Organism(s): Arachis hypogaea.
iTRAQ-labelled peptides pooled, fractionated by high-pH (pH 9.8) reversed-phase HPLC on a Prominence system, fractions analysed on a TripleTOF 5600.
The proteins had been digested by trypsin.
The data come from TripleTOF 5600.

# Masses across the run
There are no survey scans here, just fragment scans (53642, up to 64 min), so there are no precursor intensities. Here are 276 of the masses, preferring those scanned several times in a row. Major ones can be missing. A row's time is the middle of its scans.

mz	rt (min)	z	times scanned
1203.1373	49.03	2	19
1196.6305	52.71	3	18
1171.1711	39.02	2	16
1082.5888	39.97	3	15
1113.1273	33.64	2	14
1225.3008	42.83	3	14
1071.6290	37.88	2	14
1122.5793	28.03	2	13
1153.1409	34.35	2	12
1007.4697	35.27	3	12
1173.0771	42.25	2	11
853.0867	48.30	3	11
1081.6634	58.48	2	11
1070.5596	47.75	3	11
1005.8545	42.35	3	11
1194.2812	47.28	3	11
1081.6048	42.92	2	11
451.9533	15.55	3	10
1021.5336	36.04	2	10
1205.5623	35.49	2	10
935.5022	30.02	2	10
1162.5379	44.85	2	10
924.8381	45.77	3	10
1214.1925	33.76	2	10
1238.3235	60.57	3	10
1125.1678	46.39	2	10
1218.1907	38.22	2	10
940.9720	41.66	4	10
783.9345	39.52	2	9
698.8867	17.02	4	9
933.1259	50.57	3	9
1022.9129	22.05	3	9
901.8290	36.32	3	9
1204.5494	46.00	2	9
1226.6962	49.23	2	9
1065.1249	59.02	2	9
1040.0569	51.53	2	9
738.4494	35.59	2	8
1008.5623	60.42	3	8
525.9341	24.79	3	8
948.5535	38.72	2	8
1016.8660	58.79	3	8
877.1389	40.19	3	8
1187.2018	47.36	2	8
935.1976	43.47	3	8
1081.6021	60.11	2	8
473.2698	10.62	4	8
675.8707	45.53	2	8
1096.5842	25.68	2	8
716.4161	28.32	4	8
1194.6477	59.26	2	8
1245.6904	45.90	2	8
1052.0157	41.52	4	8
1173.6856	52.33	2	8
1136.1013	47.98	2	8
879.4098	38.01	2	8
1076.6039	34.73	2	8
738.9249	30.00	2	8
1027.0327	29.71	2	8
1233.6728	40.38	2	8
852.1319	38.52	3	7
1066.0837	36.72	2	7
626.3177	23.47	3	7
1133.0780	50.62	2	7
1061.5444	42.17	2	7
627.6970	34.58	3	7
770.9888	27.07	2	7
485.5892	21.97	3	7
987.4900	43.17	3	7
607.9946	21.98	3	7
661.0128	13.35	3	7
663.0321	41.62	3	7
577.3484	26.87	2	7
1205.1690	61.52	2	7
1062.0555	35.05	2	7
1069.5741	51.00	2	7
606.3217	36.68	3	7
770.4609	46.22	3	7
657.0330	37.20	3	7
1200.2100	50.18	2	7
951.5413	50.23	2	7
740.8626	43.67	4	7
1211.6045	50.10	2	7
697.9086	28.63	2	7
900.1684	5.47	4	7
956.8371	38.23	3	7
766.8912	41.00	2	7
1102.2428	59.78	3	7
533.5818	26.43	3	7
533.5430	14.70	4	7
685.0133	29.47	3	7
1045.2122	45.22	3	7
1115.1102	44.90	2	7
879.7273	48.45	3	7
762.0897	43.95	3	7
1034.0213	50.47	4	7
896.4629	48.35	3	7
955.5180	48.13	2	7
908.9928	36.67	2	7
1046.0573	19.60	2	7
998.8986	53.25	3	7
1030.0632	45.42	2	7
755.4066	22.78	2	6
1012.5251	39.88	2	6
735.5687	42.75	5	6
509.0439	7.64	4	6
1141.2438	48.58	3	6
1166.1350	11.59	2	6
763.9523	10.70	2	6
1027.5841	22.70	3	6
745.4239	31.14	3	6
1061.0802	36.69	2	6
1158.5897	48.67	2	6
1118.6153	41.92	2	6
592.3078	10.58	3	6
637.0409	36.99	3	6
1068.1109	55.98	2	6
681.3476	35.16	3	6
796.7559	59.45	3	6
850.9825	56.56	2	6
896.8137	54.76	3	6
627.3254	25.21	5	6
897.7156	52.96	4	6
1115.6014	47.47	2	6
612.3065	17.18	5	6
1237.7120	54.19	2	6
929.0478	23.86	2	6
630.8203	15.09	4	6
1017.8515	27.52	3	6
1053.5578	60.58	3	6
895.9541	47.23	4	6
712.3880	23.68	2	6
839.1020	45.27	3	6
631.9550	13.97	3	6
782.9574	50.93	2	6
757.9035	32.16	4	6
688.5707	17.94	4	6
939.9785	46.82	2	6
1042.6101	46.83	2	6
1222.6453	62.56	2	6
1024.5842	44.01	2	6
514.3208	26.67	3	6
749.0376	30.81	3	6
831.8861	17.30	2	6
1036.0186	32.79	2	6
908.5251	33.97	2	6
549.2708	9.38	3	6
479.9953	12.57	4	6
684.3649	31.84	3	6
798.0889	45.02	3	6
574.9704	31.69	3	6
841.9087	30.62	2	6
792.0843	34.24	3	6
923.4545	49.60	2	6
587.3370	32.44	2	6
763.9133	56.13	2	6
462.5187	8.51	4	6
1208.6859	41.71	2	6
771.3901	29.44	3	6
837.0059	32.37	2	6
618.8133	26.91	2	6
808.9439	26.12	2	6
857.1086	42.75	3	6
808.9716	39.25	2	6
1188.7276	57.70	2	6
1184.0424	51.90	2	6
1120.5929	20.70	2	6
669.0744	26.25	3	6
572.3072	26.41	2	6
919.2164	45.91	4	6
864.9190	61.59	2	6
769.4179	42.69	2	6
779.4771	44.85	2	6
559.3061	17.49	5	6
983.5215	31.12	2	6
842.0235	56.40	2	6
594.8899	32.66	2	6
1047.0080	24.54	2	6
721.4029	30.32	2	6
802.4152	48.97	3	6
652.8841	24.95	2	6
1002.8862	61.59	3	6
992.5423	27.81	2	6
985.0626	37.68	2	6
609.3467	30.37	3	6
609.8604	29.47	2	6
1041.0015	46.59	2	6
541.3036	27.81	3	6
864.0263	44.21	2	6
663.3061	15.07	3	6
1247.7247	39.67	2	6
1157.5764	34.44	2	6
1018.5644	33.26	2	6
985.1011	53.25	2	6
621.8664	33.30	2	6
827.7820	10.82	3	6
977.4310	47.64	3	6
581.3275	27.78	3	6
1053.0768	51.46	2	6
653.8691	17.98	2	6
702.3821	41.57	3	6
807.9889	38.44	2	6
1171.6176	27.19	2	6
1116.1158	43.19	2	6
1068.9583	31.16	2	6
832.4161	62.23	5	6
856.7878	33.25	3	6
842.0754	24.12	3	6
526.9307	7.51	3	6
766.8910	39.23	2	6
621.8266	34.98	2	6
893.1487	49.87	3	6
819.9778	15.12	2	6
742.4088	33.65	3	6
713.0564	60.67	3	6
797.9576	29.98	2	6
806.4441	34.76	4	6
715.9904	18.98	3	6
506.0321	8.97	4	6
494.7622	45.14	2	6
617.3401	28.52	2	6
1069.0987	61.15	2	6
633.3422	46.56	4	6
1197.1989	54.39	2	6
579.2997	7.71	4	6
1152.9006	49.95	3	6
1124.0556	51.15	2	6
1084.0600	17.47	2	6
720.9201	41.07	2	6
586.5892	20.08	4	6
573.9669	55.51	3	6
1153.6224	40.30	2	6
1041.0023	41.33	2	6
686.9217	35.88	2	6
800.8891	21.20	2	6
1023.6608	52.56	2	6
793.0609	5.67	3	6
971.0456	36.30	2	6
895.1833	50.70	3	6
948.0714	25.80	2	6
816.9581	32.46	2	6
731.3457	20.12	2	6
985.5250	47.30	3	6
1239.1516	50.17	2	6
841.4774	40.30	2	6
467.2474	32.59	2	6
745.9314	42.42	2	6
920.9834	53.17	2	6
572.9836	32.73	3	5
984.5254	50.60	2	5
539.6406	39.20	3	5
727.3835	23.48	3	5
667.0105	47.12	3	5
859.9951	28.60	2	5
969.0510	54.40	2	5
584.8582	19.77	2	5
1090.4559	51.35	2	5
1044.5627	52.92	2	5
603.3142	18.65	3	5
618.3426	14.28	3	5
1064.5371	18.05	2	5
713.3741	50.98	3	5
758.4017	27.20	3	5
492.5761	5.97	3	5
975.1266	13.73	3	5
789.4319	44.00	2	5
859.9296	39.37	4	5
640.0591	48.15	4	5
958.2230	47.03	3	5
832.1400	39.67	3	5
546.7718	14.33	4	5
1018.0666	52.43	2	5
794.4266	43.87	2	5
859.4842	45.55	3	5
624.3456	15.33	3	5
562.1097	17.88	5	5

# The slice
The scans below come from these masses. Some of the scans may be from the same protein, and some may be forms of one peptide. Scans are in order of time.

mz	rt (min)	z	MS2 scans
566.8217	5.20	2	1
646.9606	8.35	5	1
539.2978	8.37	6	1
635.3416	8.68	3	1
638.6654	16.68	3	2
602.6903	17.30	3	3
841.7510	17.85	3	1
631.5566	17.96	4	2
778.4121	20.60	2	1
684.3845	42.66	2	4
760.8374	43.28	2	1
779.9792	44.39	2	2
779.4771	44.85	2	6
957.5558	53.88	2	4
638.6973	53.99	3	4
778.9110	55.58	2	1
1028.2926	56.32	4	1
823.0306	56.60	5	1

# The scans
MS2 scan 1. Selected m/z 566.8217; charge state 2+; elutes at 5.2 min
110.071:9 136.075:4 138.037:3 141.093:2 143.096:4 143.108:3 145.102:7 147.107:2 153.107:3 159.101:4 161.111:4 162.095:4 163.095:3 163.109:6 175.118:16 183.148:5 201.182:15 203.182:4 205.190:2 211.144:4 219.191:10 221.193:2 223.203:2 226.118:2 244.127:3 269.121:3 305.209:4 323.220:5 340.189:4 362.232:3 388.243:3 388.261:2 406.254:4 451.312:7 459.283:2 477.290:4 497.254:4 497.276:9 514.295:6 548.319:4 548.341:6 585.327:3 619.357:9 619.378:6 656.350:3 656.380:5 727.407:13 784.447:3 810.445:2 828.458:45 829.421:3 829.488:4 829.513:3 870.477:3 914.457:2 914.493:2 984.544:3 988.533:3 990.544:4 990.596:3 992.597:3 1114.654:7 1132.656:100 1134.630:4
Peak identities: 175.12 is y(1); 514.30 is y(4); 585.33 is y(5); 656.38 is y(6); 727.41 is y(7); 406.25 is b(1); 477.29 is b(2); 548.34 is b(3); 619.38 is b(4); 829.51 is b(6); 497.28 is y(4)-17; 459.28 is b(2)-18; 1132.66 is parent; 305.21 is intact tag
Likeliest peptide: [iTRAQ8plex]-TAAAPIER 99%
Source protein: ADP/ATP translocase (Ahy_A08g039822, A0A445BXG0)

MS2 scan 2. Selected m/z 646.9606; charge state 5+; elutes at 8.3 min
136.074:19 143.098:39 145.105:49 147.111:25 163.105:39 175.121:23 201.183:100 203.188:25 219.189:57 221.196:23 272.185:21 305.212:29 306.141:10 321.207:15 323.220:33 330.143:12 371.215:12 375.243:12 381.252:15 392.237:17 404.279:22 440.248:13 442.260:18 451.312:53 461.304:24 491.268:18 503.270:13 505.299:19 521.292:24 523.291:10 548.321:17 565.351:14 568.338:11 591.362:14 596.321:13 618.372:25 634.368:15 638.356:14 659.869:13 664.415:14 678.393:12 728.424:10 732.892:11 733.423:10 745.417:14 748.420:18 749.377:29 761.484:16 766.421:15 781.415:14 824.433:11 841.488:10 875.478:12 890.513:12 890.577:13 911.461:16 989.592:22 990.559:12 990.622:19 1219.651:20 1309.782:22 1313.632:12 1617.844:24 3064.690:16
Peak identities: 175.12 is y(1); 761.48 is y(4); 381.25 is y(4)^2+; 989.59 is y(6); 1219.65 is y(8); 659.87 is y(9)^2+; 440.25 is y(9)^3+; 1617.84 is y(12); 392.24 is b(1); 521.29 is b(2); 634.37 is b(3); 591.36 is b(5)^2+; 503.27 is b(2)-18; 305.21 is intact tag
Likeliest peptide: [iTRAQ8plex]-SEIDK[iTRAQ8plex]K[iTRAQ8plex]PDSVDDVEGK[iTRAQ8plex]PR 99%
Source protein: RED-like N-terminal domain-containing protein (Ahy_A03g014436, A0A445DXP1)

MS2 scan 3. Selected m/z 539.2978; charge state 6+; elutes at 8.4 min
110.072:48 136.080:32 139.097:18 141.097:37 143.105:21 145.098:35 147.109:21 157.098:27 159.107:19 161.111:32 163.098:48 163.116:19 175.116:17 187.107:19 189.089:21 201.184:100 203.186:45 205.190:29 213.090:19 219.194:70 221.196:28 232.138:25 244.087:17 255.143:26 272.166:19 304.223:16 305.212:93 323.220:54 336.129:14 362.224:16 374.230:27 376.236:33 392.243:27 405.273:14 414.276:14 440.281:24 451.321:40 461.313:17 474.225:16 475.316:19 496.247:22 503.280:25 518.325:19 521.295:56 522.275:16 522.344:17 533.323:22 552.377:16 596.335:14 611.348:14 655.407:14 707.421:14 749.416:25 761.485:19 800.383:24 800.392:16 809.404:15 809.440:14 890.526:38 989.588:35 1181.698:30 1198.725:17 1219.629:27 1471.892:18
Same neutral mass as scan 2, in a different charge state and at about the same time. Recurring here: that scan's b(1), b(2), y(1), y(4), y(6) and y(8).
Peak identities: 175.12 is y(1); 272.17 is y(2); 761.49 is y(4); 890.53 is y(5); 989.59 is y(6); 1219.63 is y(8); 809.40 is y(12)^2+; 392.24 is b(1); 521.30 is b(2); 1181.70 is b(5); 255.14 is y(2)-17; 503.28 is b(2)-18; 305.21 is intact tag
Likeliest peptide: [iTRAQ8plex]-SEIDK[iTRAQ8plex]K[iTRAQ8plex]PDSVDDVEGK[iTRAQ8plex]PR 90%
Source protein: RED-like N-terminal domain-containing protein (Ahy_A03g014436, A0A445DXP1)

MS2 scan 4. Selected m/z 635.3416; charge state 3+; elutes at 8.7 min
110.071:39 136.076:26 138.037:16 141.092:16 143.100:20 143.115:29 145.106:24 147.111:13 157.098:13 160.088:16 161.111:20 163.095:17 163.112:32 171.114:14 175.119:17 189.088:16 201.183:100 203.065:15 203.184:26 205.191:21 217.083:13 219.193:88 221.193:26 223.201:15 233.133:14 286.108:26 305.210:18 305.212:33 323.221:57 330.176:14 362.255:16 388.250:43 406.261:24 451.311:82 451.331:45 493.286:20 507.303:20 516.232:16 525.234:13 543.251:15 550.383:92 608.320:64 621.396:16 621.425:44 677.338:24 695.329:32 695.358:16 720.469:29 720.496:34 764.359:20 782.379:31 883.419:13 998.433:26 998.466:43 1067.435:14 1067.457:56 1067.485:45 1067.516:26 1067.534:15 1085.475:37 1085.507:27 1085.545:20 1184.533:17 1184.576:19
Peak identities: 451.31 is y(1); 550.38 is y(2); 621.43 is y(3); 720.50 is y(4); 406.26 is b(1); 493.29 is b(2); 608.32 is b(3); 695.36 is b(4); 782.38 is b(5); 883.42 is b(6); 998.47 is b(7); 1085.48 is b(8); 1184.58 is b(9); 677.34 is b(4)-18; 764.36 is b(5)-18; 1067.49 is b(8)-18; 305.21 is intact tag
Likeliest peptide: [iTRAQ8plex]-TSDSSTDSVVAVK[iTRAQ8plex] 99%
Source protein: Uncharacterized protein (Ahy_A02g007510, A0A445ECE1)

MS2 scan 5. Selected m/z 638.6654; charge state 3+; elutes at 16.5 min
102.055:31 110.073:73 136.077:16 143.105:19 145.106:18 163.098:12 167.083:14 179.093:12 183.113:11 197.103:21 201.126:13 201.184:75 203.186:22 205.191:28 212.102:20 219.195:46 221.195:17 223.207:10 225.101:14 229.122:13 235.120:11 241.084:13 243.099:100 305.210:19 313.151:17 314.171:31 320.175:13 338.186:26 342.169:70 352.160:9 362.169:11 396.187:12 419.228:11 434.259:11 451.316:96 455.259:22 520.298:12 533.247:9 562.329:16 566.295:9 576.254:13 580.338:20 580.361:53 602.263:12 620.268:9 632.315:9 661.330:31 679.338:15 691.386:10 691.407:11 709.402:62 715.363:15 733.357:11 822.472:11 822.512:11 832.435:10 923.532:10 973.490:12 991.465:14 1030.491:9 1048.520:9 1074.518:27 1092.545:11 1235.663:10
Peak identities: 451.32 is y(1); 580.36 is y(2); 709.40 is y(3); 822.47 is y(4); 923.53 is y(5); 1235.66 is y(8); 243.10 is b(2); 342.17 is b(3); 455.26 is b(4); 679.34 is b(6); 991.47 is b(9); 1092.55 is b(10); 691.39 is y(3)-18; 661.33 is b(6)-18; 973.49 is b(9)-18; 1074.52 is b(10)-18; 314.17 is a(3); 212.10 is internal PN; 235.12 is internal HP; 313.15 is internal PNT; 102.06 is immonium E; 110.07 is immonium H; 305.21 is intact tag
Likeliest peptide: [Acetyl]-AEVISHPNTTLEEK[iTRAQ8plex] 99%
Source protein: Methionine aminopeptidase 2 (Ahy_B04g069006, A0A444ZBD3)

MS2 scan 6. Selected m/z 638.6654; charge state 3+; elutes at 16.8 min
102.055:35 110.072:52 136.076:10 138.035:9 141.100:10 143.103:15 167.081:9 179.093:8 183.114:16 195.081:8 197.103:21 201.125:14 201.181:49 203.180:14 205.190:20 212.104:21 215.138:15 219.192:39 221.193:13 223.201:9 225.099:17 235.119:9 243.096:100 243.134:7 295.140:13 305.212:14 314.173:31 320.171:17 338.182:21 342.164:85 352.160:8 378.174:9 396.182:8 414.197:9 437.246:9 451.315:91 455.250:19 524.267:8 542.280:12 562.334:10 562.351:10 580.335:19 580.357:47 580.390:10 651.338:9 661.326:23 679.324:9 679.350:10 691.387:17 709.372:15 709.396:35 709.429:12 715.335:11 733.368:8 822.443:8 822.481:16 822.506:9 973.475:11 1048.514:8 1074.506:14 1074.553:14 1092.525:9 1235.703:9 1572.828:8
The same precursor as scan 5 and at about the same time. Recurring here: scan 5's b(2), b(3), b(4), b(10), y(1), y(2), y(3) and y(4).
Peak identities: 451.32 is y(1); 580.36 is y(2); 709.40 is y(3); 822.48 is y(4); 1572.83 is y(11); 243.10 is b(2); 342.16 is b(3); 455.25 is b(4); 542.28 is b(5); 1092.53 is b(10); 562.35 is y(2)-18; 691.39 is y(3)-18; 524.27 is b(5)-18; 661.33 is b(6)-18; 973.48 is b(9)-18; 1074.51 is b(10)-18; 314.17 is a(3); 197.10 is internal SH-28; 212.10 is internal PN; 215.14 is internal TL; 225.10 is internal SH; 235.12 is internal HP; 243.13 is internal LE; 320.17 is internal ISH-18; 338.18 is internal ISH; 414.20 is internal PNTT; 437.25 is internal VISH; 102.06 is immonium E; 110.07 is immonium H; 305.21 is intact tag
Likeliest peptide: [Acetyl]-AEVISHPNTTLEEK[iTRAQ8plex] 99%
Source protein: Methionine aminopeptidase 2 (Ahy_B04g069006, A0A444ZBD3)

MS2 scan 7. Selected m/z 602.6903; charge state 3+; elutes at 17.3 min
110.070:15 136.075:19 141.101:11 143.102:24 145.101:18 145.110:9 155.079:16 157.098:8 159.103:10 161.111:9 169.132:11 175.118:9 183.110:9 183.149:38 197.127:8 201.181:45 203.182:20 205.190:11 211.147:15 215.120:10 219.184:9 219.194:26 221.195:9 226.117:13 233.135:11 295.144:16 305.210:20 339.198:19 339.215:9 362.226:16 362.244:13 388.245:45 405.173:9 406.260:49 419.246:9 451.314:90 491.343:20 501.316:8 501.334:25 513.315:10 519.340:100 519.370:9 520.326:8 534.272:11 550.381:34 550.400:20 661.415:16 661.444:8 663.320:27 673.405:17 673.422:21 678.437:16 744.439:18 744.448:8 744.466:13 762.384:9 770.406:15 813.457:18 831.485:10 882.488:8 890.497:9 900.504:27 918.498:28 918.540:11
Peak identities: 451.31 is y(1); 550.38 is y(2); 678.44 is y(3); 406.26 is b(1); 519.34 is b(2); 673.42 is b(4); 744.45 is b(5); 831.49 is b(6); 918.50 is b(7); 661.42 is y(3)-17; 501.33 is b(2)-18; 813.46 is b(6)-18; 900.50 is b(7)-18; 491.34 is a(2); 226.12 is internal PGA; 339.20 is internal PLQ; 305.21 is intact tag
Likeliest peptide: [iTRAQ8plex]-TLPGASSPLQVK[iTRAQ8plex] 99%
Source protein: RRM domain-containing protein (Ahy_A06g026968, A0A445CM77)

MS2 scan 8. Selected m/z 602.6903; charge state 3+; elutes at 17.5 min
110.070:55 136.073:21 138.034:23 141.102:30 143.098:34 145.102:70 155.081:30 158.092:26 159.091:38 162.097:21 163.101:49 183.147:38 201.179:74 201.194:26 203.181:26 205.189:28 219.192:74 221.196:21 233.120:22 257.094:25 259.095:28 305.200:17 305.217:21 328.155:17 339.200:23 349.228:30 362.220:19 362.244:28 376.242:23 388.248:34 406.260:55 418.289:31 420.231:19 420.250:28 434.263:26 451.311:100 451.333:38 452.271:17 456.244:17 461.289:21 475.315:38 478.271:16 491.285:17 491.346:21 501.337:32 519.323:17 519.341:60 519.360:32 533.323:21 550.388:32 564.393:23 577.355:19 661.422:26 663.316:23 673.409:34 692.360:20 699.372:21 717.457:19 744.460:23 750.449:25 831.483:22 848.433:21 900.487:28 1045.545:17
Same precursor as scan 7 and at about the same time. Recurring here: that scan's b(1), b(2), b(4), b(5), b(6), y(1) and y(2).
Peak identities: 451.31 is y(1); 550.39 is y(2); 406.26 is b(1); 519.34 is b(2); 673.41 is b(4); 744.46 is b(5); 831.48 is b(6); 661.42 is y(3)-17; 501.34 is b(2)-18; 900.49 is b(7)-18; 491.35 is a(2); 339.20 is internal PLQ
Likeliest peptide: [iTRAQ8plex]-TLPGASSPLQVK[iTRAQ8plex] 99%
Source protein: RRM domain-containing protein (Ahy_A06g026968, A0A445CM77)

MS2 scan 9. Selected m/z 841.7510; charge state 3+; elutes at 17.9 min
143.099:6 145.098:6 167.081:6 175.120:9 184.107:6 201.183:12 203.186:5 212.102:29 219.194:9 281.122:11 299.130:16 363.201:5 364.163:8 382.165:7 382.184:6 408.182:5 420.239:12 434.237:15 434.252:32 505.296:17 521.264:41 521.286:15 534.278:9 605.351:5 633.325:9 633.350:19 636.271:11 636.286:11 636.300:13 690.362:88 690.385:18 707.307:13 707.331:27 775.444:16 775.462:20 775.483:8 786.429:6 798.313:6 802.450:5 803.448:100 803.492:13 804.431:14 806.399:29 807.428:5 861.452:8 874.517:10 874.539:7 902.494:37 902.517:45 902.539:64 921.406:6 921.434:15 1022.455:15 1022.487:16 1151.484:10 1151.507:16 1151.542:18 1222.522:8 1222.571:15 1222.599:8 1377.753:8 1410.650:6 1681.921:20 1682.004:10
Peak identities: 175.12 is y(1); 363.20 is y(3); 434.24 is y(4); 521.26 is y(5); 636.30 is y(6); 707.33 is y(7); 806.40 is y(8); 921.43 is y(9); 1022.49 is y(10); 1151.51 is y(11); 1222.57 is y(12); 1410.65 is y(14); 434.25 is b(1); 505.30 is b(2); 633.35 is b(3); 690.36 is b(4); 803.45 is b(5); 902.52 is b(6); 786.43 is b(5)-17; 605.35 is a(3); 775.46 is a(5); 184.11 is internal PN-28; 212.10 is internal PN
Likeliest peptide: [iTRAQ8plex]-EAQGLVPNSTAETDVADSATSR 99%
Source protein: a variant or close relative of Uncharacterized protein (Ahy_A02g007510, A0A445ECE1)

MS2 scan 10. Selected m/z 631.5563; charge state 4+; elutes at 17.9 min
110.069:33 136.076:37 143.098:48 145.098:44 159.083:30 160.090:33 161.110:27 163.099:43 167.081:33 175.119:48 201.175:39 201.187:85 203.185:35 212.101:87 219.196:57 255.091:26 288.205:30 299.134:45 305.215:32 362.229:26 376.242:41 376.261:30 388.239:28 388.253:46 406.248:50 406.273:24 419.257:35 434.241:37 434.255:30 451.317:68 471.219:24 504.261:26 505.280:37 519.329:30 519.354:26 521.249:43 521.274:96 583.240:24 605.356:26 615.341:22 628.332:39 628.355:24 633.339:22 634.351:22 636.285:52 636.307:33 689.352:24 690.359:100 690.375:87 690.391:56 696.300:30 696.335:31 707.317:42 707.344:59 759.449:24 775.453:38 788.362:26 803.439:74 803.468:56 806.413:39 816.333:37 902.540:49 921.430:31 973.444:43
Same neutral mass as scan 9, in a different charge state and at about the same time. Shared peaks include scan 9's b(4), y(1), y(4), y(5), y(6), y(7), y(8) and y(9).
Peak identities: 175.12 is y(1); 434.24 is y(4); 521.27 is y(5); 636.29 is y(6); 707.34 is y(7); 806.41 is y(8); 921.43 is y(9); 434.26 is b(1); 633.34 is b(3); 690.38 is b(4); 803.47 is b(5); 902.54 is b(6); 615.34 is b(3)-18; 605.36 is a(3); 305.22 is intact tag
Likeliest peptide: [iTRAQ8plex]-EAQGLVPNSTAETDVADSATSR 99%
Source protein: a variant or close relative of Uncharacterized protein (Ahy_A02g007510, A0A445ECE1)

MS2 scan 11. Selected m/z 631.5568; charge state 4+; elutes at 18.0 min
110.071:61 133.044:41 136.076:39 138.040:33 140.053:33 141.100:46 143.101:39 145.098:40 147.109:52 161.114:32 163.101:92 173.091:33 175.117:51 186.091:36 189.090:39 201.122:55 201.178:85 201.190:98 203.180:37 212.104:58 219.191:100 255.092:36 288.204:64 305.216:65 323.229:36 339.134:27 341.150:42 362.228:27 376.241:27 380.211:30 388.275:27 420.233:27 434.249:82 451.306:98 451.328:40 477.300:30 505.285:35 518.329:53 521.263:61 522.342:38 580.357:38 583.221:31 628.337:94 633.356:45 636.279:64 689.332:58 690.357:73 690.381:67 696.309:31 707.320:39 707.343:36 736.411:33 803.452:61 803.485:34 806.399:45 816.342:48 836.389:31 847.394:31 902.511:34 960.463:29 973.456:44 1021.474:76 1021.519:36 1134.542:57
Same precursor as scan 10 and at about the same time. Shared peaks include that scan's b(1), b(4), b(5), y(1), y(5), y(6), y(7) and y(8).
Peak identities: 175.12 is y(1); 521.26 is y(5); 636.28 is y(6); 707.34 is y(7); 806.40 is y(8); 434.25 is b(1); 505.29 is b(2); 633.36 is b(3); 690.38 is b(4); 803.45 is b(5); 902.51 is b(6); 689.33 is y(7)-18; 477.30 is a(2)
Likeliest peptide: [iTRAQ8plex]-EAQGLVPNSTAETDVADSATSR 90%
Source protein: a variant or close relative of Uncharacterized protein (Ahy_A02g007510, A0A445ECE1)

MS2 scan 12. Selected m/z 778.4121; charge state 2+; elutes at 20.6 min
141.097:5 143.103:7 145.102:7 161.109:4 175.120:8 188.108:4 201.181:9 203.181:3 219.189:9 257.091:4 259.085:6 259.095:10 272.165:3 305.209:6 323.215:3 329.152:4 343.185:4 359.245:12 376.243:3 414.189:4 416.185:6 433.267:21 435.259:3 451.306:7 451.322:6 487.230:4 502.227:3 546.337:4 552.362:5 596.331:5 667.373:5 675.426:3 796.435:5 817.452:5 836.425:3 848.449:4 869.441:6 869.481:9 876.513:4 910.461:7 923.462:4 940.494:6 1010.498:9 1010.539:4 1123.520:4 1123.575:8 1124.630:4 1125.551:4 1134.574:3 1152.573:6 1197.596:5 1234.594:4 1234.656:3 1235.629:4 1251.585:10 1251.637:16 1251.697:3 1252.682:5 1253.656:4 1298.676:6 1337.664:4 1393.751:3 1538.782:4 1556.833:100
Peak identities: 175.12 is y(1); 359.25 is y(3); 836.43 is y(7); 923.46 is y(8); 1010.50 is y(9); 1123.58 is y(10); 433.27 is b(1); 1197.60 is b(8); 1251.64 is b(9)-17
Likeliest peptide: [iTRAQ8plex]-QISSQFSDALR 99%
Source protein: DUF7725 domain-containing protein (Ahy_B10g103801, A0A444X467)

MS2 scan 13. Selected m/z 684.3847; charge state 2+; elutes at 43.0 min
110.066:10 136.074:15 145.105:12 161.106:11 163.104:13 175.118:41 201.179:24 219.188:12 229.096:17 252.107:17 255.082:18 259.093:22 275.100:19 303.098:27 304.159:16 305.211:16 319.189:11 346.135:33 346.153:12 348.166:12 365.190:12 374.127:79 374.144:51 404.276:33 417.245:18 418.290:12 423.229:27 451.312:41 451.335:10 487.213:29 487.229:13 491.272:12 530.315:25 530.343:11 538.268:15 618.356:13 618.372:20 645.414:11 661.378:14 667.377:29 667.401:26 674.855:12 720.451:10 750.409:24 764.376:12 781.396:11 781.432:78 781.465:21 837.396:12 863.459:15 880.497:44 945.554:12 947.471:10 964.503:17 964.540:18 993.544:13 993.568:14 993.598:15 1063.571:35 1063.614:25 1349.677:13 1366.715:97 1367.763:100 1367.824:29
Peak identities: 175.12 is y(1); 423.23 is y(3); 538.27 is y(4); 750.41 is y(6); 964.50 is y(8); 404.28 is b(1); 618.37 is b(3); 945.55 is b(6); 947.47 is y(8)-17; 305.21 is intact tag
Likeliest peptide: [iTRAQ8plex]-VVDIVDTFR 90%
Source protein: Translationally-controlled tumor protein homolog (DS421_19g652280, A0A6B9VAY7)

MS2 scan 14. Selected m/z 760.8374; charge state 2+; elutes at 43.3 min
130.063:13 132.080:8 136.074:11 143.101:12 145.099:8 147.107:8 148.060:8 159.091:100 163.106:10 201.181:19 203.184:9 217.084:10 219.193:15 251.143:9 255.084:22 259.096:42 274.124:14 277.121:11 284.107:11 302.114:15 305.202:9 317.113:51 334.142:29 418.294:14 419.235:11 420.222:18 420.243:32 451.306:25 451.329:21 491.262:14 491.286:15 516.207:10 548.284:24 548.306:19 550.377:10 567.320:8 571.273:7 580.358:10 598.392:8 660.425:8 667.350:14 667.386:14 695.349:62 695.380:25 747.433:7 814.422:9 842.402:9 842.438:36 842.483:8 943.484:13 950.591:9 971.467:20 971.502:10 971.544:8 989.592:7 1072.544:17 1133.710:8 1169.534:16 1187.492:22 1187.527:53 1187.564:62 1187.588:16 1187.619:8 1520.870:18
Peak identities: 148.06 is y(1); 334.14 is y(2); 420.24 is b(1); 491.29 is b(2); 548.31 is b(3); 695.38 is b(4); 842.44 is b(5); 971.47 is b(6); 1072.54 is b(7); 1187.56 is b(8); 1169.53 is b(8)-18; 159.09 is immonium W
Likeliest peptide: [iTRAQ8plex]-DAGFFETDWE 99%
Source protein: Transmembrane protein adipocyte-associated (Ahy_A09g044479, A0A445BK65)

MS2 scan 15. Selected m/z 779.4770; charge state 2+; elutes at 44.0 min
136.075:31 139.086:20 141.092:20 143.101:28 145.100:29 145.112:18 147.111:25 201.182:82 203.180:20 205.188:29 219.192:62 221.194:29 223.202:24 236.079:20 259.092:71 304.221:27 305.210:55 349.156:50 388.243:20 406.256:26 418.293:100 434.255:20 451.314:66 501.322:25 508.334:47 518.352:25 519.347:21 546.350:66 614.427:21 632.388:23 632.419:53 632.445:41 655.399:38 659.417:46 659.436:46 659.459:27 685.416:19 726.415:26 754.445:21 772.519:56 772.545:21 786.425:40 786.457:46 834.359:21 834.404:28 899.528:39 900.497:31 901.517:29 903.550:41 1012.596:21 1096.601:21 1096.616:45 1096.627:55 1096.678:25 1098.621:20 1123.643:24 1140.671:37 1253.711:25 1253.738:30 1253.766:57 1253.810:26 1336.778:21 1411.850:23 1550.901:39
Peak identities: 451.31 is y(1); 508.33 is y(2); 655.40 is y(3); 786.46 is y(4); 899.53 is y(5); 1012.60 is y(6); 1140.67 is y(7); 418.29 is b(1); 546.35 is b(2); 659.44 is b(3); 772.52 is b(4); 903.55 is b(5); 1123.64 is y(7)-17; 518.35 is a(2); 305.21 is intact tag
Likeliest peptide: [iTRAQ8plex]-LQLIMFGK[iTRAQ8plex] 99%
Source protein: ADP/ATP translocase (Ahy_A08g039822, A0A445BXG0)

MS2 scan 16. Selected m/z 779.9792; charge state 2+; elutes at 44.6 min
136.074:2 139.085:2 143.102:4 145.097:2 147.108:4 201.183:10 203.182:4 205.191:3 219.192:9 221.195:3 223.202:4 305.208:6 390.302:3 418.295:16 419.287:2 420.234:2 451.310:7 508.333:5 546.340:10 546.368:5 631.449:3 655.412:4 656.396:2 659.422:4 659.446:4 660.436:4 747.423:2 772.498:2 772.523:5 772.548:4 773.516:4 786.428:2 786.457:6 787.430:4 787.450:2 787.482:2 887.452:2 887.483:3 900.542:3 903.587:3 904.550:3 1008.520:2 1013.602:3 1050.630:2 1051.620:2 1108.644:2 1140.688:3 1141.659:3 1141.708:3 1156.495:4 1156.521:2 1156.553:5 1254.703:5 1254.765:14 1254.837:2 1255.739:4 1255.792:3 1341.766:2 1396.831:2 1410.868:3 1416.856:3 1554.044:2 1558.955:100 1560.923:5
Peak identities: no assignments
Likeliest peptide: not identified

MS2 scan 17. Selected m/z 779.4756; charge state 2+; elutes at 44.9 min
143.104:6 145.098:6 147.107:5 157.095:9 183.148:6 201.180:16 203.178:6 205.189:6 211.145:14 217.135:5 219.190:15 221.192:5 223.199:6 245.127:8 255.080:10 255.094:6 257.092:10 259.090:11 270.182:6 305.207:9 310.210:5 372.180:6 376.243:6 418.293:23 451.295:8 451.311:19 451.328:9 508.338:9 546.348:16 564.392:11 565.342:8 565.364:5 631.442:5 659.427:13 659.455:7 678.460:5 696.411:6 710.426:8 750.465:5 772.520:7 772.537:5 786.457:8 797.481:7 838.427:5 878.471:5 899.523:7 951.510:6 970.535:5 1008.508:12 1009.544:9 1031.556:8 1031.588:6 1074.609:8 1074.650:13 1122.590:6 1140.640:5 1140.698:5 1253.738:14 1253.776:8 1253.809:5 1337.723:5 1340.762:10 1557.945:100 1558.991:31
The same precursor as scan 15. Recurring here: that scan's b(1), b(2), b(3), b(4), y(1), y(2), y(4) and y(5).
Peak identities: 451.31 is y(1); 508.34 is y(2); 786.46 is y(4); 899.52 is y(5); 418.29 is b(1); 546.35 is b(2); 659.43 is b(3); 772.52 is b(4); 631.44 is a(3); 1557.95 is parent
Likeliest peptide: [iTRAQ8plex]-LQLIMFGK[iTRAQ8plex] 99%
Source protein: ADP/ATP translocase (Ahy_A08g039822, A0A445BXG0)

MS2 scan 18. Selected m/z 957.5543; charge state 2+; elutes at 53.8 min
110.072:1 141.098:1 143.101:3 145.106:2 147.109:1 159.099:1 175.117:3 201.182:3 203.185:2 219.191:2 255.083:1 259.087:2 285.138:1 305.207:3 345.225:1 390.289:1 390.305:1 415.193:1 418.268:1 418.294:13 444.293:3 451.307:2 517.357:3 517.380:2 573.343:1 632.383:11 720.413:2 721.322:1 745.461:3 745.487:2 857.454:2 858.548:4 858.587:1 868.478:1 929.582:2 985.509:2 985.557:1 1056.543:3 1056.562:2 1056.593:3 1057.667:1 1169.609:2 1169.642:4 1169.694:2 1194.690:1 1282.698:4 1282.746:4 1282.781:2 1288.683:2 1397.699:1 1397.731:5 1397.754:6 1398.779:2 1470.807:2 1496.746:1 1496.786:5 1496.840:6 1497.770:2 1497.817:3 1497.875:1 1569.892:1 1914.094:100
Peak identities: 175.12 is y(1); 345.23 is y(3); 444.29 is y(4); 573.34 is y(5); 720.41 is y(6); 857.45 is y(7); 985.51 is y(8); 1056.56 is y(9); 1169.64 is y(10); 1282.75 is y(11); 1397.75 is y(12); 1496.84 is y(13); 418.29 is b(1); 517.36 is b(2); 632.38 is b(3); 745.49 is b(4); 858.55 is b(5); 929.58 is b(6); 1057.67 is b(7); 1470.81 is b(10); 1569.89 is b(11); 390.31 is a(1); 110.07 is immonium H
Likeliest peptide: [iTRAQ8plex]-LVDILAQHFEVVAR 99%
Source protein: Adenylosuccinate synthetase, chloroplastic (PURA, A0A444ZJY2)

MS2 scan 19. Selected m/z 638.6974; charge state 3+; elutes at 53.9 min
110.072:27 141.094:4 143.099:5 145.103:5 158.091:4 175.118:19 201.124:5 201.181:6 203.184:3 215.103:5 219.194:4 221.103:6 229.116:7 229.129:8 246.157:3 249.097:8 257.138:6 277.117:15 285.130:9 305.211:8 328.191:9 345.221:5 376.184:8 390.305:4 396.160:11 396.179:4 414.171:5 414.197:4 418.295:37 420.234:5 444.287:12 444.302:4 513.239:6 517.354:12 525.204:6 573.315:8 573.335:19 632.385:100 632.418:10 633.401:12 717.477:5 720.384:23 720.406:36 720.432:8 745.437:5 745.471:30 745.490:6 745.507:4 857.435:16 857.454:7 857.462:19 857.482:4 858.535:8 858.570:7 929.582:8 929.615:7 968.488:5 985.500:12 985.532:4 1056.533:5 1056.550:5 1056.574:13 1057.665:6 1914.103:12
The same neutral mass as scan 18, in a different charge state and at about the same time. The peaks in common include that scan's b(7), y(1), y(3), y(4), y(5), y(6), y(7) and y(9).
Peak identities: 175.12 is y(1); 246.16 is y(2); 345.22 is y(3); 444.29 is y(4); 573.34 is y(5); 720.41 is y(6); 857.46 is y(7); 985.53 is y(8); 1056.55 is y(9); 418.30 is b(1); 632.39 is b(3); 745.47 is b(4); 858.57 is b(5); 929.58 is b(6); 1057.67 is b(7); 158.09 is y(1)-17; 229.13 is y(2)-17; 420.23 is y(7)-18^2+; 968.49 is y(8)-17; 390.31 is a(1); 717.48 is a(4); 1914.10 is parent; 201.12 is internal DI-28; 215.10 is internal VD; 229.12 is internal DI; 277.12 is internal FE; 376.18 is internal FEV; 110.07 is immonium H; 305.21 is intact tag
Likeliest peptide: [iTRAQ8plex]-LVDILAQHFEVVAR 99%
Source protein: Adenylosuccinate synthetase, chloroplastic (PURA, A0A444ZJY2)

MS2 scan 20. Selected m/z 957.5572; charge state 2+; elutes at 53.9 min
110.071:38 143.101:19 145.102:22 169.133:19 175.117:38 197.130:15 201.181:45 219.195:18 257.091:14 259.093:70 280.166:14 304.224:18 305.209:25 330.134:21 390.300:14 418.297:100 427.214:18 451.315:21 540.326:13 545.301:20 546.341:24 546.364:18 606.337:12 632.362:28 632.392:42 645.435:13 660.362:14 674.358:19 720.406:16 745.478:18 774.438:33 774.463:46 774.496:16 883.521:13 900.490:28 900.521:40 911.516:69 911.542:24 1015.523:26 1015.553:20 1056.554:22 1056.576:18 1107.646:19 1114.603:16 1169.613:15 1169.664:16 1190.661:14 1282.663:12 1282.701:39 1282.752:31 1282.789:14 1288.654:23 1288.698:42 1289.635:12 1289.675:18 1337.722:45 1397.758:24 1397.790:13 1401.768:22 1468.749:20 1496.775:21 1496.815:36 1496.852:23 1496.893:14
The same precursor as scan 18 and at about the same time. Recurring here: scan 18's b(4), y(1), y(6), y(9), y(10), y(11), y(12) and y(13).
Peak identities: 175.12 is y(1); 720.41 is y(6); 1056.55 is y(9); 1169.66 is y(10); 1282.75 is y(11); 1397.76 is y(12); 1496.82 is y(13); 418.30 is b(1); 632.39 is b(3); 745.48 is b(4); 390.30 is a(1); 110.07 is immonium H
Likeliest peptide: [iTRAQ8plex]-LVDILAQHFEVVAR 99%
Source protein: Adenylosuccinate synthetase, chloroplastic (PURA, A0A444ZJY2)

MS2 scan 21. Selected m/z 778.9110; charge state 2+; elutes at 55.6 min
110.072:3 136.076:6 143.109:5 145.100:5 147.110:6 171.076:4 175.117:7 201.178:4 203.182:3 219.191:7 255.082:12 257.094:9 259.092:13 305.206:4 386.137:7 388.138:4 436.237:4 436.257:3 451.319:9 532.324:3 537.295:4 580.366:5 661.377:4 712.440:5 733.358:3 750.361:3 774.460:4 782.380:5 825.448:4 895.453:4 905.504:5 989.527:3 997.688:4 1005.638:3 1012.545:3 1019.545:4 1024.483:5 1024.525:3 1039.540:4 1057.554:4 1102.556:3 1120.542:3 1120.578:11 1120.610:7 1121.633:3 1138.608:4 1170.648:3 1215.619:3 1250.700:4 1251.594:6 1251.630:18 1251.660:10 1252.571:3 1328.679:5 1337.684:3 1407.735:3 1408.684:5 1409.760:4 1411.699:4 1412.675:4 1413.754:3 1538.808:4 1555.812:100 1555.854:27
Peak identities: 175.12 is y(1); 532.32 is y(4); 661.38 is y(5); 774.46 is y(6); 905.50 is y(7); 1019.55 is y(8); 1120.58 is y(9); 436.26 is b(1); 537.30 is b(2); 782.38 is b(4); 895.45 is b(5); 1024.53 is b(6); 1250.70 is b(8); 1102.56 is y(9)-18
Likeliest peptide: [iTRAQ8plex]-MTNMLEILMR selected as M+1 90%
Source protein: MIF4G domain-containing protein (Ahy_B03g065096, A0A445A0R5)

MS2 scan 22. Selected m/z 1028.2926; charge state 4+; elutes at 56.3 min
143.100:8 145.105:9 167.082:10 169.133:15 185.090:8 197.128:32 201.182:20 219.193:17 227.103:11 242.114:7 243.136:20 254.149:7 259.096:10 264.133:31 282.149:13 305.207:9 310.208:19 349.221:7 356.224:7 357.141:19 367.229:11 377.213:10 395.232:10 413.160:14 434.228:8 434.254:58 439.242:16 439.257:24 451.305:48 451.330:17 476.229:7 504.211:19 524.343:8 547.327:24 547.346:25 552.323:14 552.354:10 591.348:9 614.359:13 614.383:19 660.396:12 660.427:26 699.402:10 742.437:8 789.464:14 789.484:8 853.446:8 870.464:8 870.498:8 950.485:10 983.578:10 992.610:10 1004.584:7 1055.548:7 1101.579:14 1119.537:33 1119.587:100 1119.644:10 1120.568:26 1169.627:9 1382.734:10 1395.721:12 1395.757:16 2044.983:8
Peak identities: 614.38 is y(2); 742.44 is y(3); 870.50 is y(4); 983.58 is y(5); 1169.63 is y(7); 1395.76 is y(9); 434.25 is b(1); 547.35 is b(2); 660.43 is b(3); 789.46 is b(4); 1119.59 is b(7); 1101.58 is b(7)-18; 1382.73 is b(10)-18; 242.11 is internal PSG; 357.14 is internal PSGD; 395.23 is internal PPSI; 439.26 is internal PVLE; 504.21 is internal PSGDF; 591.35 is internal PPSIPV; 699.40 is internal PVLELF
Likeliest peptide: [iTRAQ8plex]-EILEQSDPPSIPVLELFPSGDFPEGEIQQYK[iTRAQ8plex] 90%
Source protein: Methionine aminopeptidase 2 (Ahy_B04g069006, A0A444ZBD3)

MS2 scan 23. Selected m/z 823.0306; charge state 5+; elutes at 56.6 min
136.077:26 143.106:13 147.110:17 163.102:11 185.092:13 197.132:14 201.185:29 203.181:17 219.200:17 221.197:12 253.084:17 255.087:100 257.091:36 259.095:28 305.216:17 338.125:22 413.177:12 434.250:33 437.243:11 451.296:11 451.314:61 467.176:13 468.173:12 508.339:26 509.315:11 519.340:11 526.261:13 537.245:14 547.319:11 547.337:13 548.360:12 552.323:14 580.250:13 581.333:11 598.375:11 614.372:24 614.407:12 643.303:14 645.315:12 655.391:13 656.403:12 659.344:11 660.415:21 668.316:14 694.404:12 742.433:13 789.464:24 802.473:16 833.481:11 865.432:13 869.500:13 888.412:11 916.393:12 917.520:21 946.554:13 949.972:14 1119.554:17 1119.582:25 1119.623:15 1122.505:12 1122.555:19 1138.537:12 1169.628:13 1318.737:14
Peak identities: 451.31 is y(1); 614.37 is y(2); 742.43 is y(3); 1169.63 is y(7); 949.97 is y(14)^2+; 434.25 is b(1); 547.34 is b(2); 660.42 is b(3); 789.46 is b(4); 917.52 is b(5); 1119.58 is b(7); 519.34 is a(2); 136.08 is immonium Y
Likeliest peptide: [iTRAQ8plex]-EILEQSDPPSIPVLELFPSGDFPEGEIQQYK[iTRAQ8plex] selected as M+1 90%
Source protein: Methionine aminopeptidase 2 (Ahy_B04g069006, A0A444ZBD3)

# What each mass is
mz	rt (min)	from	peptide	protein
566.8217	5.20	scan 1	[iTRAQ8plex]-TAAAPIER	ADP/ATP translocase (A0A445BXG0)
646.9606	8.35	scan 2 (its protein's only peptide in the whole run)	[iTRAQ8plex]-SEIDK[iTRAQ8plex]K[iTRAQ8plex]PDSVDDVEGK[iTRAQ8plex]PR	RED-like N-terminal domain-containing protein (A0A445DXP1) (rests on one peptide)
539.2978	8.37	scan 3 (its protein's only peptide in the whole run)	[iTRAQ8plex]-SEIDK[iTRAQ8plex]K[iTRAQ8plex]PDSVDDVEGK[iTRAQ8plex]PR	RED-like N-terminal domain-containing protein (A0A445DXP1) (rests on one peptide)
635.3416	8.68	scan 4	[iTRAQ8plex]-TSDSSTDSVVAVK[iTRAQ8plex]	Uncharacterized protein (A0A445ECE1)
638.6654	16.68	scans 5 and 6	[Acetyl]-AEVISHPNTTLEEK[iTRAQ8plex]	Methionine aminopeptidase 2 (A0A444ZBD3)
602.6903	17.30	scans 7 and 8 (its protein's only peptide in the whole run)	[iTRAQ8plex]-TLPGASSPLQVK[iTRAQ8plex]	RRM domain-containing protein (A0A445CM77) (rests on one peptide)
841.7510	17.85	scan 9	[iTRAQ8plex]-EAQGLVPNSTAETDVADSATSR	a variant or close relative of Uncharacterized protein (A0A445ECE1)
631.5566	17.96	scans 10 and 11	[iTRAQ8plex]-EAQGLVPNSTAETDVADSATSR	a variant or close relative of Uncharacterized protein (A0A445ECE1)
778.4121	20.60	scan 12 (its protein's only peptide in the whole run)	[iTRAQ8plex]-QISSQFSDALR	DUF7725 domain-containing protein (A0A444X467) (rests on one peptide)
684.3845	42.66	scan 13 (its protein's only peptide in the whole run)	[iTRAQ8plex]-VVDIVDTFR	Translationally-controlled tumor protein homolog (A0A6B9VAY7) (rests on one peptide)
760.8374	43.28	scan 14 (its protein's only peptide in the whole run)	[iTRAQ8plex]-DAGFFETDWE	Transmembrane protein adipocyte-associated (A0A445BK65) (rests on one peptide)
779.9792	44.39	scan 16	unknown	-
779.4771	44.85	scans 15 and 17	[iTRAQ8plex]-LQLIMFGK[iTRAQ8plex]	ADP/ATP translocase (A0A445BXG0)
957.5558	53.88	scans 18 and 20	[iTRAQ8plex]-LVDILAQHFEVVAR	PURA
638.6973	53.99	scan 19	[iTRAQ8plex]-LVDILAQHFEVVAR	PURA
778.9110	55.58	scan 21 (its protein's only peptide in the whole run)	[iTRAQ8plex]-MTNMLEILMR selected as M+1	MIF4G domain-containing protein (A0A445A0R5) (rests on one peptide)
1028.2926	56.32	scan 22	[iTRAQ8plex]-EILEQSDPPSIPVLELFPSGDFPEGEIQQYK[iTRAQ8plex]	Methionine aminopeptidase 2 (A0A444ZBD3)
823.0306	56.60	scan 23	[iTRAQ8plex]-EILEQSDPPSIPVLELFPSGDFPEGEIQQYK[iTRAQ8plex] selected as M+1	Methionine aminopeptidase 2 (A0A444ZBD3)

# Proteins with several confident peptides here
- Scans 1, 15 and 17: 2 peptides of ADP/ATP translocase (Ahy_A08g039822, A0A445BXG0). These scans cover residues 87-94 and 357-364 of its 371 residues.
- Scans 4, 9, 10 and 11: 2 peptides of Uncharacterized protein (Ahy_A02g007510, A0A445ECE1) or of its close relatives.
- Scans 5, 6, 22 and 23: 2 peptides of Methionine aminopeptidase 2 (Ahy_B04g069006, A0A444ZBD3). These scans cover residues 2-15 and 59-89 of its 424 residues.